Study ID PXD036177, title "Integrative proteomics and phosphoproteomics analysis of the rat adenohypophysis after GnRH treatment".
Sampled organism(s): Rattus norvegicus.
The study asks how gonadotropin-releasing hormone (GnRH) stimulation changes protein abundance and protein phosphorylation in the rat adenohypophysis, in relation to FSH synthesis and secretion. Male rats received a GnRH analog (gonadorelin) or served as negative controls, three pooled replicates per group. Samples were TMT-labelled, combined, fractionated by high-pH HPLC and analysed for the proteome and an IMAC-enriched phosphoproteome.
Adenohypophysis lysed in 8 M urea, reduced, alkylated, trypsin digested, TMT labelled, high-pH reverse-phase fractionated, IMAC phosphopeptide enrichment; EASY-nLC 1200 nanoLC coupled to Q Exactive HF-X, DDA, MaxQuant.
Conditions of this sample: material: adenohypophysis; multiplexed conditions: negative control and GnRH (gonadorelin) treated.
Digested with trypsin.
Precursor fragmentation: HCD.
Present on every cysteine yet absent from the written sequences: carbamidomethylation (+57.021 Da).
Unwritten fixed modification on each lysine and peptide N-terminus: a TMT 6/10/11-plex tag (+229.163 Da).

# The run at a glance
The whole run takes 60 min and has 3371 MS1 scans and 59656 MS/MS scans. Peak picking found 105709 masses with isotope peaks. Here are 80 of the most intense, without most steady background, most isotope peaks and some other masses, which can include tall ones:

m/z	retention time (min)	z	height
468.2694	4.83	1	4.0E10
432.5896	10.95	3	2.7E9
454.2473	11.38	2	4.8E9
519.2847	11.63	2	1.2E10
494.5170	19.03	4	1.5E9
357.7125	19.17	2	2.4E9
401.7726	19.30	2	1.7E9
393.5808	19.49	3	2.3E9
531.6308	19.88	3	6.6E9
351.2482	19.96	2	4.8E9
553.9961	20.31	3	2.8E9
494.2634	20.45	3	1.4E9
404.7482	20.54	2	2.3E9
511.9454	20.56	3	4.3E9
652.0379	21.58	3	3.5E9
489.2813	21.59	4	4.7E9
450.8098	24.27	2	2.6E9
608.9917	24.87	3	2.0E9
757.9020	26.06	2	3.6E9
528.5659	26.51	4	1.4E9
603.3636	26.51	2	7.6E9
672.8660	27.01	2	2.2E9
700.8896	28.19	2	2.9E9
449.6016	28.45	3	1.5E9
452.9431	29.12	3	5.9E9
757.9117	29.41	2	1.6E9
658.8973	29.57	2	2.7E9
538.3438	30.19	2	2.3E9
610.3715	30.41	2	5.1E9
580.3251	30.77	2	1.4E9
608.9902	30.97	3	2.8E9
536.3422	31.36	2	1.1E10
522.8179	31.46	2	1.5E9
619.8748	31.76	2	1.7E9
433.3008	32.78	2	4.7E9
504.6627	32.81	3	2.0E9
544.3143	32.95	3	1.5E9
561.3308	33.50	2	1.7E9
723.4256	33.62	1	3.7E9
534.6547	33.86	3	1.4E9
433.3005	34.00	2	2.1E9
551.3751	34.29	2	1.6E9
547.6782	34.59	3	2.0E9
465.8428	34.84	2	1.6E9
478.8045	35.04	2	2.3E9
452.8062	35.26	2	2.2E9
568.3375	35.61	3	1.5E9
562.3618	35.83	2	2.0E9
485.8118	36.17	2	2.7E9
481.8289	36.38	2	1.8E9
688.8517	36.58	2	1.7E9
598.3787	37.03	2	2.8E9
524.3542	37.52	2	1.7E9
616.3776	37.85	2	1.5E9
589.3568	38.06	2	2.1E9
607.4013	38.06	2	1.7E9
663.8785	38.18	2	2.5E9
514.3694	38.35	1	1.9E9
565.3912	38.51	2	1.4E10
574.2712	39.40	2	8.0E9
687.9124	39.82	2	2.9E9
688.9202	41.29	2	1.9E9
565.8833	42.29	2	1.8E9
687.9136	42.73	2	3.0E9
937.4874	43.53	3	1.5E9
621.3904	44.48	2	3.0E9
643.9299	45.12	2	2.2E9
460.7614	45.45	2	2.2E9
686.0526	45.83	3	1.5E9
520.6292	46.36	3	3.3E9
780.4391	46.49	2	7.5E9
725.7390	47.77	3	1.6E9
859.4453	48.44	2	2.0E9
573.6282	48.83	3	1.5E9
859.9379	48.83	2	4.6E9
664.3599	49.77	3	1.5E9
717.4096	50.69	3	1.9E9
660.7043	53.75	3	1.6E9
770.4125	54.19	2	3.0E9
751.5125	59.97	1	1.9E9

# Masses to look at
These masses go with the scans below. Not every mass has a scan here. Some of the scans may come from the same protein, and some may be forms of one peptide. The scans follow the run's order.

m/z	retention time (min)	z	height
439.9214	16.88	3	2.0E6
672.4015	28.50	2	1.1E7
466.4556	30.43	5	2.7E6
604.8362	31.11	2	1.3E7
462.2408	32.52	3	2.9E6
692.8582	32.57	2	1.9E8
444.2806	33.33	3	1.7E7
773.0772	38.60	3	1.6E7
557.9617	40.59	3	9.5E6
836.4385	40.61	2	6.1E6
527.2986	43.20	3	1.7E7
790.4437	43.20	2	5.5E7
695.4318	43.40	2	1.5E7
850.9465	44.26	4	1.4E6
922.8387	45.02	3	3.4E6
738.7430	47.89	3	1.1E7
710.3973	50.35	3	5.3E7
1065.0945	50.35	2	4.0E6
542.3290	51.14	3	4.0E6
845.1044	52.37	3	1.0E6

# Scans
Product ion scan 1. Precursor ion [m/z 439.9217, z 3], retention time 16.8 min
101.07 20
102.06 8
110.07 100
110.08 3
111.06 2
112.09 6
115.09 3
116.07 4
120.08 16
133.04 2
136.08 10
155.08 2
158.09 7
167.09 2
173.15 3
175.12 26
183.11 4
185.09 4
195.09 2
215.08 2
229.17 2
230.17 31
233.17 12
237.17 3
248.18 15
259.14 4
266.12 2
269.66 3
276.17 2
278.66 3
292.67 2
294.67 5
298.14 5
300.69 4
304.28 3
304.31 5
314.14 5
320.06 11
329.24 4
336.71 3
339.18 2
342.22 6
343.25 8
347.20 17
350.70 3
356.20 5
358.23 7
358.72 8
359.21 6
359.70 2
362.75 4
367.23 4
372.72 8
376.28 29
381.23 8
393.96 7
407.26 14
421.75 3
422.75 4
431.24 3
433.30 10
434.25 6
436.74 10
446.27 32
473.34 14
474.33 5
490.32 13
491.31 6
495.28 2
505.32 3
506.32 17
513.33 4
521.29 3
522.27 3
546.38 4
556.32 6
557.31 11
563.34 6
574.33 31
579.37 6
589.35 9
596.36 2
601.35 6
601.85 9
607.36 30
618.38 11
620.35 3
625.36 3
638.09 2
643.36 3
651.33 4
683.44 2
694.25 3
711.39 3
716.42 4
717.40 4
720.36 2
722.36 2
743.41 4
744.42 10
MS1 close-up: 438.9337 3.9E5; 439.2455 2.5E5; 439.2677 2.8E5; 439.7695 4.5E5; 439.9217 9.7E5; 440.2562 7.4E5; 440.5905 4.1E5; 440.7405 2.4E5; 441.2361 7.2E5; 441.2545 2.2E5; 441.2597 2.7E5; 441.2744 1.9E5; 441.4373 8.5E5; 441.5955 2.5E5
Best candidate: LYTHQVATR
Certainty: 99%
Other possibilities: none close
From: Cyclin-dependent kinase 20 (Cdk20, Q4KM34)
Peak identities:
- 101.07: imm(Q)
- 110.07: imm(H)
- 112.09: imm(R-NH3)
- 136.08: imm(Y)
- 158.09: y1-NH3+
- 175.12: y1+
- 230.17: tag ion
- 259.14: y2-NH3+
- 276.17: y2+
- 278.66: y5-H2O++
- 343.25: b1+
- 347.20: y3+
- 356.20: y6++
- 372.72: b4++
- 434.25: p-NH3+++
- 436.74: b5++
- 446.27: y4+
- 506.32: b2+
- 556.32: y5-H2O+
- 557.31: y5-NH3+
- 574.33: y5+
- 579.37: a3+
- 589.35: b3-H2O+
- 607.36: b3+
- 711.39: y6+
- 744.42: b4+

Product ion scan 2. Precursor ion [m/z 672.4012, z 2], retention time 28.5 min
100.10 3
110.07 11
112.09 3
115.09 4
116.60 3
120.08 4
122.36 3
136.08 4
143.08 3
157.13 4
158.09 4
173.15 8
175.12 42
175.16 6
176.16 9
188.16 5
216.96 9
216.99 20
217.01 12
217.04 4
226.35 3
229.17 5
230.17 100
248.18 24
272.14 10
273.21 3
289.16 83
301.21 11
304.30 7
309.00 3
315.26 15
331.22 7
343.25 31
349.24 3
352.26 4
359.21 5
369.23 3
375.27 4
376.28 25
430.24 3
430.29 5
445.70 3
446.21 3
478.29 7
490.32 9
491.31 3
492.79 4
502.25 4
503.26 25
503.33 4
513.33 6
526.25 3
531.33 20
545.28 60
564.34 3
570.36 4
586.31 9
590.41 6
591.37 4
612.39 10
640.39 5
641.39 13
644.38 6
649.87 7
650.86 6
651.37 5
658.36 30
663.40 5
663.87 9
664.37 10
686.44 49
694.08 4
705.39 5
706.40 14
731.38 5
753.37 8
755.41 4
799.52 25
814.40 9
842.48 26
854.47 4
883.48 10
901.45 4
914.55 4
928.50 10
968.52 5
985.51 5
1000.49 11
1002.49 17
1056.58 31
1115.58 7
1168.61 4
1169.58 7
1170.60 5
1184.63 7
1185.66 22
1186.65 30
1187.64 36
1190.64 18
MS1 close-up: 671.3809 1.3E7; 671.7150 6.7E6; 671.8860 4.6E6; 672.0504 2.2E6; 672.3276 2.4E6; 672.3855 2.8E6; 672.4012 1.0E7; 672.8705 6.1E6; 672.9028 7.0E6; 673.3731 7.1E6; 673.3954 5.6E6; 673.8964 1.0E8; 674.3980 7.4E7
Best candidate: AEDIPVNK
Certainty: 99%
Other possibilities: none close
From: Solute carrier family 15 member 2 (Slc15a2, Q63424)
Peak identities:
- 230.17: tag ion
- 273.21: a1+
- 301.21: b1+
- 376.28: y1+
- 430.24: b2+
- 490.32: y2+
- 545.28: b3+
- 658.36: b4+
- 663.40: p-H2O++
- 686.44: y4+
- 755.41: b5+
- 799.52: y5+
- 854.47: b6+
- 914.55: y6+
- 968.52: b7+

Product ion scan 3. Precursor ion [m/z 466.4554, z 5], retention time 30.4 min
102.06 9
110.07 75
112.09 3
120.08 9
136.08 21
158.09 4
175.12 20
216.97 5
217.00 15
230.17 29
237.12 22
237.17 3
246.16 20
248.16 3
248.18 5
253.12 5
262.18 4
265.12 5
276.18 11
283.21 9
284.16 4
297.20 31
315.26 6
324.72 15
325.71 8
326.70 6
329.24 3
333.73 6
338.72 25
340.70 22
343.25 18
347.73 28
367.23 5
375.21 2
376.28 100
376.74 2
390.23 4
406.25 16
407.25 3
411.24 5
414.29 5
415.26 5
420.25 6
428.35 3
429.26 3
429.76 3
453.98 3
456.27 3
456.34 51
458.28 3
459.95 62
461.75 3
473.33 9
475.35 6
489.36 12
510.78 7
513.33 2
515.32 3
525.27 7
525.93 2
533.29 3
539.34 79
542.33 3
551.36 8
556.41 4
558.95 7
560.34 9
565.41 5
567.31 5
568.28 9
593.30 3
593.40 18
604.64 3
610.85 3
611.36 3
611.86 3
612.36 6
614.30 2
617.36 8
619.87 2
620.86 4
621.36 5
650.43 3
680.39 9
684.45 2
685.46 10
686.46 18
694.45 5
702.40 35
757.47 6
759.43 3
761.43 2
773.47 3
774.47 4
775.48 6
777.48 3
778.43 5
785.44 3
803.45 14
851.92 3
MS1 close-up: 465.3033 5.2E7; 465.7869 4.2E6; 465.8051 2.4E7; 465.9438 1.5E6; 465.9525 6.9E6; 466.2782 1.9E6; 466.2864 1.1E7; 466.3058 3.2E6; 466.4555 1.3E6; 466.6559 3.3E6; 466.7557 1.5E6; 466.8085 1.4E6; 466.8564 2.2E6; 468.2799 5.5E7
Best candidate: no confident match

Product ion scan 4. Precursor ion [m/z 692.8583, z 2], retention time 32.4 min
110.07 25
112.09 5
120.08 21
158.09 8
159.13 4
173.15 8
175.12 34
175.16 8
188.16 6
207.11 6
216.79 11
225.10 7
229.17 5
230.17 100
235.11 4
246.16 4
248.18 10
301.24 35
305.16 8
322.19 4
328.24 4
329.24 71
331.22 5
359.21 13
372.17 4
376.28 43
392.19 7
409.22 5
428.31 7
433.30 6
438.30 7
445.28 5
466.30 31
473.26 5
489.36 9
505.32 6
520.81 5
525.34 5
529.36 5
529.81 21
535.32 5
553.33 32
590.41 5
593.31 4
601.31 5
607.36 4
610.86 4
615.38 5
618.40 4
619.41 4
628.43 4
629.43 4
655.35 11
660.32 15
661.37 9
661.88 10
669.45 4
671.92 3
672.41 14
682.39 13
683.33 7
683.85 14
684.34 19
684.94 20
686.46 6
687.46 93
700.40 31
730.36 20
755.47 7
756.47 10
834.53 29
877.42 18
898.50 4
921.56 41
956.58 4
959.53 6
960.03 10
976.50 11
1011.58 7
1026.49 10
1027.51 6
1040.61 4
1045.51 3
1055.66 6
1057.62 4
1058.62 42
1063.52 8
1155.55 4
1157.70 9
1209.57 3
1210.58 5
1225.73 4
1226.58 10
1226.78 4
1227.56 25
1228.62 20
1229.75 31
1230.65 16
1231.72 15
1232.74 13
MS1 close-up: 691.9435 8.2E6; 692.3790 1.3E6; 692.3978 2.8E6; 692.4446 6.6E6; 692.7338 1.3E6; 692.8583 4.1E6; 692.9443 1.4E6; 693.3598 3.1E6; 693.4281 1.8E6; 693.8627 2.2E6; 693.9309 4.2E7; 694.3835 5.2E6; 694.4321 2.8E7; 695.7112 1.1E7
Best candidate: ENQEFVSFR
Certainty: 99%
Other possibilities: none close
From: Glioblastoma amplified sequence (Nipsnap2, Q5RK08)
Peak identities:
- 112.09: imm(R-NH3)
- 120.08: imm(F)
- 158.09: y1-NH3+
- 175.12: y1+
- 230.17: tag ion
- 305.16: y2-NH3+
- 322.19: y2+
- 331.22: a1+
- 359.21: b1+
- 392.19: y3-NH3+
- 409.22: y3+
- 473.26: b2+
- 601.31: b3+
- 655.35: y5+
- 683.85: p-H2O++
- 684.34: p-NH3++
- 730.36: b4+
- 877.42: b5+
- 976.50: b6+
- 1026.49: y8+
- 1045.51: b7-H2O+
- 1063.52: b7+
- 1210.58: b8+

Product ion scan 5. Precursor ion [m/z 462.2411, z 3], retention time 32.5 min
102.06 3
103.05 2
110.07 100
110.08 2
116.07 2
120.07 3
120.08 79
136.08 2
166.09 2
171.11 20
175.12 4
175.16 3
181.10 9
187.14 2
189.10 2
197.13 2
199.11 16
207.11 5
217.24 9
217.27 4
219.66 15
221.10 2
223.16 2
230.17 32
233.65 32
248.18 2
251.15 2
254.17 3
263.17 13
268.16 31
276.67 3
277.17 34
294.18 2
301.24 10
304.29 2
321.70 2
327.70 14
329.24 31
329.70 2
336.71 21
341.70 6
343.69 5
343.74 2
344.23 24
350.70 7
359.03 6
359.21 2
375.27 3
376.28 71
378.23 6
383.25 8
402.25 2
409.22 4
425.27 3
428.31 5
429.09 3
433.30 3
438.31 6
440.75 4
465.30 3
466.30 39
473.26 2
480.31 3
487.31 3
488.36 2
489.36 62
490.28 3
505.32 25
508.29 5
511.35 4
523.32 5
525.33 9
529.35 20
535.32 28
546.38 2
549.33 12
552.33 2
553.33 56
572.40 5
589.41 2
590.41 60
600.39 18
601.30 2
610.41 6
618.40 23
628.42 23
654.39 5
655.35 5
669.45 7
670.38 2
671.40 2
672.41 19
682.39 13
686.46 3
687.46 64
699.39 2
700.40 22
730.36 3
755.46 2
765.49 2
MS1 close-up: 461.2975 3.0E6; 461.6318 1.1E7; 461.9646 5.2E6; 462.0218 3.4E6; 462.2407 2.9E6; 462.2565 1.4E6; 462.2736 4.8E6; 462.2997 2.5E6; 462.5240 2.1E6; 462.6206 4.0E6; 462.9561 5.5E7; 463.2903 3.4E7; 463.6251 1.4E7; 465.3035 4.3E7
The same neutral mass as scan 4, in a different charge state and at about the same time. Shared peaks include scan 4's b1+, b2+, b3+, b4+, y1+, y3+ and y5+.
Best candidate: ENQEFVSFR
Certainty: 90%
Other possibilities: none close
From: Glioblastoma amplified sequence (Nipsnap2, Q5RK08)
Peak identities:
- 102.06: imm(E)
- 120.08: imm(F)
- 175.12: y1+
- 230.17: tag ion
- 359.21: b1+
- 409.22: y3+
- 473.26: b2+
- 490.28: y4-H2O+
- 508.29: y4+
- 601.30: b3+
- 655.35: y5+
- 730.36: b4+
Probably co-isolated: VVTVHLEK [z=3] - y1+ 376.28, b2+ 428.31, y2+ 505.32, b3+ 529.35, y3+ 618.40, b4+ 628.42, y4+ 755.46, b5+ 765.49

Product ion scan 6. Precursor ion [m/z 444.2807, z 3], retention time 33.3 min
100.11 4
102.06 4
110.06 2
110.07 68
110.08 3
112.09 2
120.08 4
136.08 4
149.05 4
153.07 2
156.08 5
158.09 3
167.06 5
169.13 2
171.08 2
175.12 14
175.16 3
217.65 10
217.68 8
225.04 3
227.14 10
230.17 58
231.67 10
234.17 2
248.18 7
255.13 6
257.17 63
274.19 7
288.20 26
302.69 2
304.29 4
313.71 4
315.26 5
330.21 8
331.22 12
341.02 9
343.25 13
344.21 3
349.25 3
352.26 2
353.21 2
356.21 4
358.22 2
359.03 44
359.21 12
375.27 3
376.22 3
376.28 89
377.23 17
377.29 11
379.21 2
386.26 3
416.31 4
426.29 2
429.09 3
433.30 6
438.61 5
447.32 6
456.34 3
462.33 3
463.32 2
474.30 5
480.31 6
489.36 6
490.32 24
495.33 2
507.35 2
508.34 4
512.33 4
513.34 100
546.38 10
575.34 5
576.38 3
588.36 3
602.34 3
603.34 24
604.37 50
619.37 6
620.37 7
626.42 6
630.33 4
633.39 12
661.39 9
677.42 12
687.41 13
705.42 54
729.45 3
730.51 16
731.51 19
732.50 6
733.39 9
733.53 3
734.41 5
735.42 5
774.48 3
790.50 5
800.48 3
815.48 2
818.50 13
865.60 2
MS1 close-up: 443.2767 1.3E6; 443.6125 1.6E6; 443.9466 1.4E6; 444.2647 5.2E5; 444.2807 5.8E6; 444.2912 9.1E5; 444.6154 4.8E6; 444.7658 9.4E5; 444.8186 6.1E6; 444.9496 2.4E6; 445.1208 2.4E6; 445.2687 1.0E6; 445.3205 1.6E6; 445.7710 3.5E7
Best candidate: FINTLHK
Certainty: 99%
Other possibilities: none close
From: Solute carrier family 15 member 2 (Slc15a2, Q63424)
Peak identities:
- 110.07: imm(H)
- 120.08: imm(F)
- 230.17: tag ion
- 257.17: y2++
- 313.71: y3++
- 349.25: a1+
- 376.28: y1+
- 462.33: a2+
- 490.32: b2+
- 513.34: y2+
- 576.38: a3+
- 604.37: b3+
- 626.42: y3+
- 677.42: a4+
- 687.41: b4-H2O+
- 705.42: b4+
- 790.50: a5+
- 800.48: b5-H2O+
- 818.50: b5+

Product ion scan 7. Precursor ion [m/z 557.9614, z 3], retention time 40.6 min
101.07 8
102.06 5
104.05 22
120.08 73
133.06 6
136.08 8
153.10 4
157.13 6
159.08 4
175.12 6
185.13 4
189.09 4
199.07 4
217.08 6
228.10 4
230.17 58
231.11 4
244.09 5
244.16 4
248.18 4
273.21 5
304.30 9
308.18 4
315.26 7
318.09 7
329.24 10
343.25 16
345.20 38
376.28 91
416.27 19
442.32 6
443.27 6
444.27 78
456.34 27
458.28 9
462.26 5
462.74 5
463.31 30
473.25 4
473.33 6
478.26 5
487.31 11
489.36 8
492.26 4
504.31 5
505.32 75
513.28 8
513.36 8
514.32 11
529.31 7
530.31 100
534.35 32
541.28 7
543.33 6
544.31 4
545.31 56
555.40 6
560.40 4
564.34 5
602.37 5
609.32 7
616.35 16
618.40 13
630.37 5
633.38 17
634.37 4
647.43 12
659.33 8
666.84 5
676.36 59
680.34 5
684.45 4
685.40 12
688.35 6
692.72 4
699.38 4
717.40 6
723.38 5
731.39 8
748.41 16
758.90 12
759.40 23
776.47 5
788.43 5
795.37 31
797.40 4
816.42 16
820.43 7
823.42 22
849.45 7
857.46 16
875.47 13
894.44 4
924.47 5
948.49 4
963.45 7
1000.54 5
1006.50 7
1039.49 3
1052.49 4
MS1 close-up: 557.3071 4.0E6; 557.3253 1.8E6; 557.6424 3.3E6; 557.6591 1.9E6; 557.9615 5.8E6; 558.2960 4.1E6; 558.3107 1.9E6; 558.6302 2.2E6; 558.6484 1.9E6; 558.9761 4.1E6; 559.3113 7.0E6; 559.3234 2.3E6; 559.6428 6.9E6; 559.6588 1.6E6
Best candidate: VTDMFTDQEK
Certainty: 98%
Other possibilities: none close
From: Coiled-coil domain-containing protein 90B, mitochondrial (Ccdc90b, Q4V897)
Peak identities:
- 101.07: imm(Q)
- 102.06: imm(E)
- 104.05: imm(M)
- 120.08: imm(F)
- 230.17: tag ion
- 244.16: y2-H2O++
- 308.18: y3-H2O++
- 329.24: b1+
- 376.28: y1+
- 487.31: y2-H2O+
- 505.32: y2+
- 545.31: b3+
- 616.35: y3-NH3+
- 633.38: y3+
- 676.36: b4+
- 748.41: y4+
- 823.42: b5+
- 849.45: y5+
- 924.47: b6+
- 1039.49: b7+

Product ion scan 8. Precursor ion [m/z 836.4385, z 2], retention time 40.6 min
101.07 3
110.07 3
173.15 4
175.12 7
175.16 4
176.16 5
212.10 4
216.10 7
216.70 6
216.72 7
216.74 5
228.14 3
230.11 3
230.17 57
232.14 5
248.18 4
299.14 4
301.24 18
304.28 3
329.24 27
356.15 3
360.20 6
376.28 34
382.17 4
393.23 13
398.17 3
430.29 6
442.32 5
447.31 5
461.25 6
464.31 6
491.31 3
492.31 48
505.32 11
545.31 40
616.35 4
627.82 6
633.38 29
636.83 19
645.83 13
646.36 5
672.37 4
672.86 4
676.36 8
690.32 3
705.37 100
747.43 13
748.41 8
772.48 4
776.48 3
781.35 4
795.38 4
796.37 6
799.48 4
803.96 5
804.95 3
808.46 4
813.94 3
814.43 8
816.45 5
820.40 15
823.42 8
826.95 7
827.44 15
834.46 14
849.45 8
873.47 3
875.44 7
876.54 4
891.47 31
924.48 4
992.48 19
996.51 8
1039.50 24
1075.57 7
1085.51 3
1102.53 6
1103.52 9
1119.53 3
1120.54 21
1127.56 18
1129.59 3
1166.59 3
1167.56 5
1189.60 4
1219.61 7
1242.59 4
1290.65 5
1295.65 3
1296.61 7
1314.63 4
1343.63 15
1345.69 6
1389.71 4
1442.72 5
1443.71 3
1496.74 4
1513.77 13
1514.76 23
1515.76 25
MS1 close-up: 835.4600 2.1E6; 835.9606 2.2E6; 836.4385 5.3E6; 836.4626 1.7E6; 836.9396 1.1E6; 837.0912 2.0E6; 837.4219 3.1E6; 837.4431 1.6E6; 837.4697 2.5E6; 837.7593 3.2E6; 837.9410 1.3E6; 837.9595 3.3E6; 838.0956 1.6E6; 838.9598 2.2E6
The same neutral mass as scan 7, at another charge and at about the same time. Recurring here: that scan's b5+, b6+, b7+, y1+, y2+, y3+, y4+ and y5+.
Best candidate: VTDMFTDQEK
Certainty: 99%
Other possibilities: none close
From: Coiled-coil domain-containing protein 90B, mitochondrial (Ccdc90b, Q4V897)
Peak identities:
- 101.07: imm(Q)
- 230.17: tag ion
- 301.24: a1+
- 329.24: b1+
- 376.28: y1+
- 430.29: b2+
- 505.32: y2+
- 545.31: b3+
- 616.35: y3-NH3+
- 633.38: y3+
- 676.36: b4+
- 748.41: y4+
- 823.42: b5+
- 827.44: p-H2O++
- 849.45: y5+
- 924.48: b6+
- 996.51: y6+
- 1039.50: b7+
- 1127.56: y7+
- 1167.56: b8+
- 1242.59: y8+
- 1296.61: b9+
- 1343.63: y9+
Probably co-isolated: YVPGTSGPSNTVQTADPFTGAGR [z=3] - y1+ 175.12, y2+ 232.14, y4+ 360.20, y5+ 461.25, b2+ 492.31, y7+ 705.37, b5+ 747.43, y8+ 820.40, b6+ 834.46, y10+ 992.48, b9+ 1075.57, y11+ 1120.54, b10+ 1189.60, y12+ 1219.61, b11+ 1290.65

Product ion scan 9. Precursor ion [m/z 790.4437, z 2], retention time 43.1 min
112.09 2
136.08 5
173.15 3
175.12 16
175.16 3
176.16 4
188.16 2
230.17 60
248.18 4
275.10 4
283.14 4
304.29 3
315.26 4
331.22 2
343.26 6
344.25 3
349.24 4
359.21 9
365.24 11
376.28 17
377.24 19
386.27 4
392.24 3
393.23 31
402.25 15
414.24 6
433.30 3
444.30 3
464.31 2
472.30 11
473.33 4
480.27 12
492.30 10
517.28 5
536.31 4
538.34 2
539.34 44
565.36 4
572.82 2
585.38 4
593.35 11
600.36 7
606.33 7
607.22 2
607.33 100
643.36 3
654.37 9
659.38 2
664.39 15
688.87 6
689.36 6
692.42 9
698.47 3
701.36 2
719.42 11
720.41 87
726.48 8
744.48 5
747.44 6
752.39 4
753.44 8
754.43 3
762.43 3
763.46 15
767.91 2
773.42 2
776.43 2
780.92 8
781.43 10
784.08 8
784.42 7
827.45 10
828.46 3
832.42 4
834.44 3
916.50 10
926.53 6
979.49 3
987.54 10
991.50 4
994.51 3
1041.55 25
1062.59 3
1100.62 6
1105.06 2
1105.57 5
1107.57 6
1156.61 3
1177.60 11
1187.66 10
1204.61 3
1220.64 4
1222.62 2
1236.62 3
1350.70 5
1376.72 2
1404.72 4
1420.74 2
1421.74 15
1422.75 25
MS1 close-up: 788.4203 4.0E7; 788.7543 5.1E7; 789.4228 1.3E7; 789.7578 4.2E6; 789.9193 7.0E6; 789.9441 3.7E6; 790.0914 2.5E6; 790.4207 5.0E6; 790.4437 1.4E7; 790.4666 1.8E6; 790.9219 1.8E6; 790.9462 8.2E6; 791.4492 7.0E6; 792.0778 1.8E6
Best candidate: YSLAYVDYK
Certainty: 99%
Other possibilities: none close
From: Mitochondrial import receptor subunit TOM34 (Tomm34, Q3KRD5)
Peak identities:
- 136.08: imm(Y)
- 230.17: tag ion
- 365.24: a1+
- 376.28: y1+
- 393.23: b1+
- 480.27: b2+
- 539.34: y2+
- 565.36: a3+
- 593.35: b3+
- 654.37: y3+
- 664.39: b4+
- 753.44: y4+
- 827.45: b5+
- 916.50: y5+
- 987.54: y6+
- 1041.55: b7+
- 1100.62: y7+
- 1187.66: y8+
- 1204.61: b8+
Probably co-isolated: ELQFSVEDINR [z=2] - y1+ 175.12, y3+ 402.25, b2+ 472.30, b3+ 600.36, y7+ 832.42, y8+ 979.49, b8+ 1177.60, b10+ 1404.72

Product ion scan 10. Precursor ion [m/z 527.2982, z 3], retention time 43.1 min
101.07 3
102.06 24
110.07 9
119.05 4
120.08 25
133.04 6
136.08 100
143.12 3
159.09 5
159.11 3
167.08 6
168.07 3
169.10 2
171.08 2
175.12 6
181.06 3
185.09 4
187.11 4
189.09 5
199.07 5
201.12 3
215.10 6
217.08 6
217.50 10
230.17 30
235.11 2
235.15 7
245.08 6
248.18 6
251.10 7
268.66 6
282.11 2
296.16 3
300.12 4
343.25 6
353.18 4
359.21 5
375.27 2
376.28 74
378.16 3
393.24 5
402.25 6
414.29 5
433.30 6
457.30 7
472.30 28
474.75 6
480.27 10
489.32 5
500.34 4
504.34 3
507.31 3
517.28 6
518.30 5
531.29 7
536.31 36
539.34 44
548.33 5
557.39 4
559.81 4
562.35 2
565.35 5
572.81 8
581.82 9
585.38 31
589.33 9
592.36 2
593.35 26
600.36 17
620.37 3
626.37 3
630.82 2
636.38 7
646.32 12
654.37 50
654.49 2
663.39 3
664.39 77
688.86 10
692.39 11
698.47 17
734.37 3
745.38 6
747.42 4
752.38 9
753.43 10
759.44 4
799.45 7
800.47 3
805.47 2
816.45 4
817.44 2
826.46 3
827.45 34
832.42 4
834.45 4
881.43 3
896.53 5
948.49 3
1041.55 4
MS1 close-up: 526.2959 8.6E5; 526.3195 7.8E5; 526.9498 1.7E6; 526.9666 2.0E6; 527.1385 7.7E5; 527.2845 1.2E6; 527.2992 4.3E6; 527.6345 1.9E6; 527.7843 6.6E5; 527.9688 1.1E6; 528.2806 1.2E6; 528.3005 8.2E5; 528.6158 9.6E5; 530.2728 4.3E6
Same neutral mass as scan 9, at another charge and at about the same time. The peaks in common include scan 9's b3+, b4+, b5+, b7+, y1+, y2+, y3+ and y4+.
Best candidate: YSLAYVDYK
Certainty: 99%
Other possibilities: none close
From: Mitochondrial import receptor subunit TOM34 (Tomm34, Q3KRD5)
Peak identities:
- 136.08: imm(Y)
- 187.11: VD-CO internal
- 201.12: SL internal
- 215.10: VD internal
- 230.17: tag ion
- 235.11: AY internal
- 376.28: y1+
- 378.16: YVD internal
- 393.24: b1+
- 480.27: b2+
- 539.34: y2+
- 565.35: a3+
- 593.35: b3+
- 654.37: y3+
- 664.39: b4+
- 753.43: y4+
- 799.45: a5+
- 827.45: b5+
- 1041.55: b7+

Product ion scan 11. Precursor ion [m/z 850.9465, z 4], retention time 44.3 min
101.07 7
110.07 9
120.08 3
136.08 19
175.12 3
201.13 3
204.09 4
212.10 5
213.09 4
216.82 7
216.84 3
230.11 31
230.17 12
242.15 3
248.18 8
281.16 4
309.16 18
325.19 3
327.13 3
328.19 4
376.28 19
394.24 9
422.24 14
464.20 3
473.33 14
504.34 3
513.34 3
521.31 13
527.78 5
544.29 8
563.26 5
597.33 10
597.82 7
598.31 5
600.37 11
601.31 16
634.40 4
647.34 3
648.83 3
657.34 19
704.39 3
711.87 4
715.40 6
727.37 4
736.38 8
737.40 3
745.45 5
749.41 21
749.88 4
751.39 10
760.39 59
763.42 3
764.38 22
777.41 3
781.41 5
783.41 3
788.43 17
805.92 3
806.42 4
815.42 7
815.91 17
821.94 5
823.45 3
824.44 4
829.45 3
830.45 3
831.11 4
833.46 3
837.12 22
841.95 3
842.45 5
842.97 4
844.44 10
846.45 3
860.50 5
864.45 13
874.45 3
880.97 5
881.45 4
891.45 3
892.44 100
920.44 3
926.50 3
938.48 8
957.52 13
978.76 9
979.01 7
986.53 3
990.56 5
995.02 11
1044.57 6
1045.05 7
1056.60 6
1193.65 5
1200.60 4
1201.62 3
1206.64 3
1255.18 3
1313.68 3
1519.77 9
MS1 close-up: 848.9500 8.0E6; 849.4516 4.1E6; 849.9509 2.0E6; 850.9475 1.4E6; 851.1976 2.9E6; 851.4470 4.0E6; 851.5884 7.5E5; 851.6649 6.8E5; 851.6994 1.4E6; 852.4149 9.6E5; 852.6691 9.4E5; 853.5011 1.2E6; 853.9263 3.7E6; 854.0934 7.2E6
Best candidate: GAGEGYQPPNIVLDIQPGGN[+0.9840]HVIEDSHK
Certainty: 95%
Other possibilities: none close
From: Prolyl endopeptidase-like (Prepl, Q5HZA6)
Peak identities:
- 101.07: imm(Q)
- 110.07: imm(H)
- 136.08: imm(Y)
- 212.10: PN internal
- 230.17: tag ion
- 242.15: IQ internal
- 309.16: PPN internal
- 325.19: PNI internal
- 327.13: PGGN[+0.9840] internal
- 328.19: VLD internal
- 376.28: y1+
- 422.24: PPNI internal
- 513.34: y2+
- 521.31: PPNIV internal
- 544.29: b4+
- 563.26: PGGN[+0.9840]HV internal
- 597.33: y8++
- 600.37: y3+
- 601.31: b5+
- 634.40: PPNIVL internal
- 711.87: y11++
- 715.40: y4+
- 736.38: a6+
- 751.39: y12-H2O++
- 760.39: y12++
- 764.38: b6+
- 815.42: y13-H2O++
- 815.91: y13-NH3++
- 837.12: y21+++
- 844.44: y5+
- 846.45: p-H2O++++
- 864.45: a7+
- 880.97: y14++
- 892.44: b7+
- 938.48: y15++
- 957.52: y6+
- 995.02: y16++
- 1044.57: y17++
- 1056.60: y7+
- 1193.65: y8+
- 1200.60: b10+
- 1206.64: y20++
- 1255.18: y21++
- 1313.68: b11+
- 1519.77: y12+

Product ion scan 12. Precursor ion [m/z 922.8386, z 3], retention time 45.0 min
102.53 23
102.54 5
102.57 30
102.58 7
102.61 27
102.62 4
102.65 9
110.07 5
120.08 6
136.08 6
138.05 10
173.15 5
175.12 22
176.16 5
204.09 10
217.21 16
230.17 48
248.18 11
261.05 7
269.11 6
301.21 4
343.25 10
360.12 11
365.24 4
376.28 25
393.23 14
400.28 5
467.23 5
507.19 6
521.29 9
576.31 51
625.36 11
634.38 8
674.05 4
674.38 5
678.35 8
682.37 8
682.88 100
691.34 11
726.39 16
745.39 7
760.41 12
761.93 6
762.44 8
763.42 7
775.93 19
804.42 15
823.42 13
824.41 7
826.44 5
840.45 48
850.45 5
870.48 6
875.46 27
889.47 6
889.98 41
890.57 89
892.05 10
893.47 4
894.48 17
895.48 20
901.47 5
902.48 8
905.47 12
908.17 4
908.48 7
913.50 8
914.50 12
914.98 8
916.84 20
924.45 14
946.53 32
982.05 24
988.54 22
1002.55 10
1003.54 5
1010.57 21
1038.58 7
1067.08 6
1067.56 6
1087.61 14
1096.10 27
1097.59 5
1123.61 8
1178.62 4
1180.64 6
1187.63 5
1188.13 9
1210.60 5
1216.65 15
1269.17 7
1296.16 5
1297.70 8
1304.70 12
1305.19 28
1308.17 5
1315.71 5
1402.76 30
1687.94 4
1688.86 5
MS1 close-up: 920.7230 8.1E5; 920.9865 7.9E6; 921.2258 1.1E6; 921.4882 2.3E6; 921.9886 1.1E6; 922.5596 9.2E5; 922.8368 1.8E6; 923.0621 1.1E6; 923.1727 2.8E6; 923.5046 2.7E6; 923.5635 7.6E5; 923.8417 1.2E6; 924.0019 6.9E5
Best candidate: YQLEKEDSVEVLAIDNTSVR
Certainty: 99%
Other possibilities: none close
From: Methylmalonyl-CoA mutase, mitochondrial (Mmut, D3ZKG1)
Peak identities:
- 136.08: imm(Y)
- 175.12: y1+
- 230.17: tag ion
- 365.24: a1+
- 393.23: b1+
- 521.29: b2+
- 576.31: y5+
- 625.36: b6++
- 634.38: b3+
- 682.88: b7++
- 691.34: y6+
- 726.39: b8++
- 763.42: b4+
- 775.93: b9++
- 804.42: y7+
- 840.45: b10++
- 875.46: y8+
- 889.98: b11++
- 916.84: p-H2O+++
- 946.53: b12++
- 982.05: b13++
- 988.54: y9+
- 1002.55: y16++
- 1038.58: b14++
- 1067.08: y17++
- 1087.61: y10+
- 1096.10: b15++
- 1123.61: y18++
- 1187.63: y19++
- 1188.13: y19++ M+1
- 1216.65: y11+
- 1297.70: y12-H2O+
- 1315.71: y12+
- 1402.76: y13+

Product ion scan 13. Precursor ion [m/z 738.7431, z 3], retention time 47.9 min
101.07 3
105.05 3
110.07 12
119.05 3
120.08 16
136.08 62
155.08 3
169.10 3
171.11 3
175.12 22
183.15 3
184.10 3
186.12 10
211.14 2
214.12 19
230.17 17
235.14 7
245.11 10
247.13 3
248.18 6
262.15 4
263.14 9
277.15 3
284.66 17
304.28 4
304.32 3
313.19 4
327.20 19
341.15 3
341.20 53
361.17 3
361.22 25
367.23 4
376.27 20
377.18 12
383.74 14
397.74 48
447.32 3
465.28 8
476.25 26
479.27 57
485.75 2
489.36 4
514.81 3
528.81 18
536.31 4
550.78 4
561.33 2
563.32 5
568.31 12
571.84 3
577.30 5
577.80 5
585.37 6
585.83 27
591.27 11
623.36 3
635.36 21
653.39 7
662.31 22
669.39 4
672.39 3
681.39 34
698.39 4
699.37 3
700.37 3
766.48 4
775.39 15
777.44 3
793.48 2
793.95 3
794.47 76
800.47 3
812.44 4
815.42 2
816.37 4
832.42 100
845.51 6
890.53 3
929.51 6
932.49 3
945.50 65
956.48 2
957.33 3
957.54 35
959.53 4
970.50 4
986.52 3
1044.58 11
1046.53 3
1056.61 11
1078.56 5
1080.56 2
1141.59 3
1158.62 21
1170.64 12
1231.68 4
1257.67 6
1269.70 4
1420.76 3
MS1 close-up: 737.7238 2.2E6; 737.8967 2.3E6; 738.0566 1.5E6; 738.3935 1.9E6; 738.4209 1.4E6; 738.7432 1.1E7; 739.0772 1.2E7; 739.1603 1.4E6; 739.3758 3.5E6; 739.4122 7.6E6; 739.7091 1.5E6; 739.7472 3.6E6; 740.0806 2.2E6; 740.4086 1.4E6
Best candidate: HSNLLYVNVIGLADDSVR
Certainty: 99%
Other possibilities: none close
From: Prolyl endopeptidase-like (Prepl, Q5HZA6)
Peak identities:
- 110.07: imm(H)
- 136.08: imm(Y)
- 171.11: IG internal
- 175.12: y1+
- 186.12: VN-CO internal
- 214.12: VN internal
- 230.17: tag ion
- 235.14: YV-CO internal
- 263.14: YV internal
- 277.15: LY internal
- 284.66: b3++
- 313.19: VNV internal
- 327.20: NVI internal
- 341.20: b4++
- 361.22: y3+
- 367.23: b1+
- 377.18: YVN internal
- 397.74: b5++
- 476.25: y4+
- 479.27: b6++
- 528.81: b7++
- 568.31: b3+
- 585.83: b8++
- 591.27: y5+
- 635.36: b9++
- 653.39: a4+
- 662.31: y6+
- 681.39: b4+
- 766.48: a5+
- 775.39: y7+
- 794.47: b5+
- 832.42: y8+
- 945.50: y9+
- 957.54: b6+
- 1044.58: y10+
- 1056.61: b7+
- 1141.59: y11-NH3+
- 1158.62: y11+
- 1170.64: b8+
- 1257.67: y12+
- 1420.76: y13+

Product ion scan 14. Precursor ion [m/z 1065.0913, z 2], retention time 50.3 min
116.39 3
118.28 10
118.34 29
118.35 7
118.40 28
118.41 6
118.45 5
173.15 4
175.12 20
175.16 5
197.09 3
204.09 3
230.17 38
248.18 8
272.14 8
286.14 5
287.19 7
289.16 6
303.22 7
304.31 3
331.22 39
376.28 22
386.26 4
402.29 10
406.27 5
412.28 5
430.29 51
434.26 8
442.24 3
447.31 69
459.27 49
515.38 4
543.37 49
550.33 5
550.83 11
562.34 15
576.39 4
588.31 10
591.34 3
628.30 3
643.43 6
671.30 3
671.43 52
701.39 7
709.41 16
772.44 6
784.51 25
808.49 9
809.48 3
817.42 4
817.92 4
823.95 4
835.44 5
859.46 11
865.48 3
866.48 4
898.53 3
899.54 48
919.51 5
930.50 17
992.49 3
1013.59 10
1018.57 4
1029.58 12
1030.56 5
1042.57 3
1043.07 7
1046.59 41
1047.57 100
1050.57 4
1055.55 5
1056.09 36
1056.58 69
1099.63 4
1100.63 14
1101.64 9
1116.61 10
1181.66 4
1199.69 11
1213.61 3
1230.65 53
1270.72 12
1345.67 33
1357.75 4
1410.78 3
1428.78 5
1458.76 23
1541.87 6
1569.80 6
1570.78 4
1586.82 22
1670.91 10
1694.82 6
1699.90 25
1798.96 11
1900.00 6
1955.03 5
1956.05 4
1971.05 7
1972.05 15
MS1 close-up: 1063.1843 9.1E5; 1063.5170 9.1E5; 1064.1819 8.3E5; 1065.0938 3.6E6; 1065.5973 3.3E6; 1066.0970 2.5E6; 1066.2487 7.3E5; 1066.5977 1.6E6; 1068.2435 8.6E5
Best candidate: TVLQIDNSVASALEGINR
Certainty: 99%
Other possibilities: none close
From: Mitochondrial import receptor subunit TOM34 (Tomm34, Q3KRD5)
Peak identities:
- 175.12: y1+
- 230.17: tag ion
- 272.14: y2-NH3+
- 289.16: y2+
- 303.22: a1+
- 331.22: b1+
- 402.29: a2+
- 412.28: b2-H2O+
- 430.29: b2+
- 442.24: y4-NH3+
- 459.27: y4+
- 515.38: a3+
- 543.37: b3+
- 588.31: y5+
- 643.43: a4+
- 671.43: b4+
- 701.39: y6+
- 772.44: y7+
- 784.51: b5+
- 859.46: y8+
- 899.54: b6+
- 930.50: y9+
- 1013.59: b7+
- 1029.58: y10+
- 1056.09: p-H2O++
- 1056.58: p-NH3++
- 1100.63: b8+
- 1116.61: y11+
- 1181.66: b9-H2O+
- 1199.69: b9+
- 1213.61: y12-NH3+
- 1230.65: y12+
- 1270.72: b10+
- 1345.67: y13+
- 1357.75: b11+
- 1410.78: b12-H2O+
- 1428.78: b12+
- 1458.76: y14+
- 1541.87: b13+
- 1569.80: y15-NH3+
- 1586.82: y15+
- 1670.91: b14+
- 1699.90: y16+
- 1798.96: y17+

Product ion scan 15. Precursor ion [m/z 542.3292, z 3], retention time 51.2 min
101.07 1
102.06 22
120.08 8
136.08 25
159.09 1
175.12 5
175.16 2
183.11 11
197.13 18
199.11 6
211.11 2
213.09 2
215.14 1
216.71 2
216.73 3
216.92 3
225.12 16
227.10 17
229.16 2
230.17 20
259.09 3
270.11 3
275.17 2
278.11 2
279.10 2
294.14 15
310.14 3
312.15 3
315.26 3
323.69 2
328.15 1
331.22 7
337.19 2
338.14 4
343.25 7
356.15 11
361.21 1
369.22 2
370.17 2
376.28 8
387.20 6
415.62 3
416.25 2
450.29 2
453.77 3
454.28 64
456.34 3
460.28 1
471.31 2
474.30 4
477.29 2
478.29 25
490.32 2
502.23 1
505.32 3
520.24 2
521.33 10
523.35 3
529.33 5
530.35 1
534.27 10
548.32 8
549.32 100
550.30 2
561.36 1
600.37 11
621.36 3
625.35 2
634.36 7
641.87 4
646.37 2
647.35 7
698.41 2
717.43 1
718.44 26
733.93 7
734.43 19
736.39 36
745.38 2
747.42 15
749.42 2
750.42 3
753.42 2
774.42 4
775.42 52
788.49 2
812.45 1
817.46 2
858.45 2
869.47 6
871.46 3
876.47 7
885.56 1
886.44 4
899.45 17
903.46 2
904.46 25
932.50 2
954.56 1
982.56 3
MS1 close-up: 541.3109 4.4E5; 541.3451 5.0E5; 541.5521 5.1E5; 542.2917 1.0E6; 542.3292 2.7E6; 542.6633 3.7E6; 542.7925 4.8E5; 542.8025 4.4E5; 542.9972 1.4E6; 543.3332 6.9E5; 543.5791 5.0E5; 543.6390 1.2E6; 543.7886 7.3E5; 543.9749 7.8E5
Best candidate: ILFDGIPLEK with a sodium ion in place of a proton (+21.982 Da) (unlocalised)
Certainty: 40%
Other possibilities: none close
From: Methylmalonyl-CoA mutase, mitochondrial (Mmut, D3ZKG1), if the peptide is right
Peak identities:
- 120.08: imm(F)
- 230.17: tag ion
- 315.26: a1+
- 343.25: b1+
- 369.22: y4++
- 376.28: y1+
- 454.28: y6++
- 456.34: b2+
- 641.87: y9++
- 718.44: b4+

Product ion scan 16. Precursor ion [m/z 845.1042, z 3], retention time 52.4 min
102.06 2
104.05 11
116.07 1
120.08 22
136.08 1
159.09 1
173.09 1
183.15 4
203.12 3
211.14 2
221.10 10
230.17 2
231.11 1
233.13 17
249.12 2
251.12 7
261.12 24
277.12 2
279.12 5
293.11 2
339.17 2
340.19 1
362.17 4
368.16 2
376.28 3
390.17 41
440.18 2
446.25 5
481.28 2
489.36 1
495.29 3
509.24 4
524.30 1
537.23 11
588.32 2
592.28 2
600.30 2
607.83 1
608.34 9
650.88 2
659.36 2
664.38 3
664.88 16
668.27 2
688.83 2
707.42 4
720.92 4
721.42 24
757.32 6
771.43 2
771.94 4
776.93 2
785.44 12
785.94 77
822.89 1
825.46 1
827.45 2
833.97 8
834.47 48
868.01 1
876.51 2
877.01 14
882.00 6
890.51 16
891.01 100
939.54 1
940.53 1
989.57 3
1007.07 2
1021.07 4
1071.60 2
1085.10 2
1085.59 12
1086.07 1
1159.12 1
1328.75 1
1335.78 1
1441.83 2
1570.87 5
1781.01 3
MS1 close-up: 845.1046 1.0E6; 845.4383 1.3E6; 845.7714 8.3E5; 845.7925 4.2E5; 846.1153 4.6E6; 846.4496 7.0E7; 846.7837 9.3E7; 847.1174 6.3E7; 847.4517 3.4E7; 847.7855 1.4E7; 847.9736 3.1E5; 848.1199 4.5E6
Best candidate: TAADAPAIM[+15.9949]NWDLFFTM[+15.9949]K
Certainty: 90%
Other possibilities: none close
From: Prolyl endopeptidase-like (Prepl, Q5HZA6)
Peak identities:
- 104.05: imm(M)
- 120.08: imm(F)
- 159.09: imm(W)
- 230.17: tag ion
- 376.28: y1+
- 588.32: b4+
- 659.36: b5+
- 771.43: y4+
- 827.45: b7+
- 940.53: b8+

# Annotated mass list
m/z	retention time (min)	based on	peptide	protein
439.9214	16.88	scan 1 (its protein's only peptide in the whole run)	LYTHQVATR	Cdk20 (rests on one peptide)
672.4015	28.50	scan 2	AEDIPVNK	Slc15a2
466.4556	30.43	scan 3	unlabelled	-
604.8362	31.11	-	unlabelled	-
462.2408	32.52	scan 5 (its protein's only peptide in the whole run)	ENQEFVSFR	Nipsnap2 (rests on one peptide)
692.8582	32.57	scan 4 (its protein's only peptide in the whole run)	ENQEFVSFR	Nipsnap2 (rests on one peptide)
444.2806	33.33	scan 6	FINTLHK	Slc15a2
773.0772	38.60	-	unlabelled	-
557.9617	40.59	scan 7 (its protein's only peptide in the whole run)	VTDMFTDQEK	Ccdc90b (rests on one peptide)
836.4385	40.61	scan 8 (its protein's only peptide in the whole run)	VTDMFTDQEK	Ccdc90b (rests on one peptide)
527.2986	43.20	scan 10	YSLAYVDYK	Tomm34
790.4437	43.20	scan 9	YSLAYVDYK	Tomm34
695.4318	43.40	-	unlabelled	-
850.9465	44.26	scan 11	GAGEGYQPPNIVLDIQPGGN[+0.9840]HVIEDSHK	Prepl
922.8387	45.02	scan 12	YQLEKEDSVEVLAIDNTSVR	Mmut
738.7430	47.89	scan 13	HSNLLYVNVIGLADDSVR	Prepl
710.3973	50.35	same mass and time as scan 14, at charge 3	TVLQIDNSVASALEGINR	Tomm34
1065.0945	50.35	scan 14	TVLQIDNSVASALEGINR	Tomm34
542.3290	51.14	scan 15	ILFDGIPLEK with a sodium ion in place of a proton (+21.982 Da); the site is not settled (only a guess)	Mmut, if the peptide is right
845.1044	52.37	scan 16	TAADAPAIM[+15.9949]NWDLFFTM[+15.9949]K	Prepl

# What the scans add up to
- Scans 2 and 6: 2 peptides of Solute carrier family 15 member 2 (Slc15a2, Q63424). These scans cover residues 519-525 and 598-605 of its 729 residues.
- Scans 9, 10 and 14: 2 peptides of Mitochondrial import receptor subunit TOM34 (Tomm34, Q3KRD5). These scans cover residues 101-127 of its 309 residues.
- Scans 11, 13 and 16: 3 peptides of Prolyl endopeptidase-like (Prepl, Q5HZA6). These scans cover residues 326-343, 364-381 and 669-696 of its 726 residues.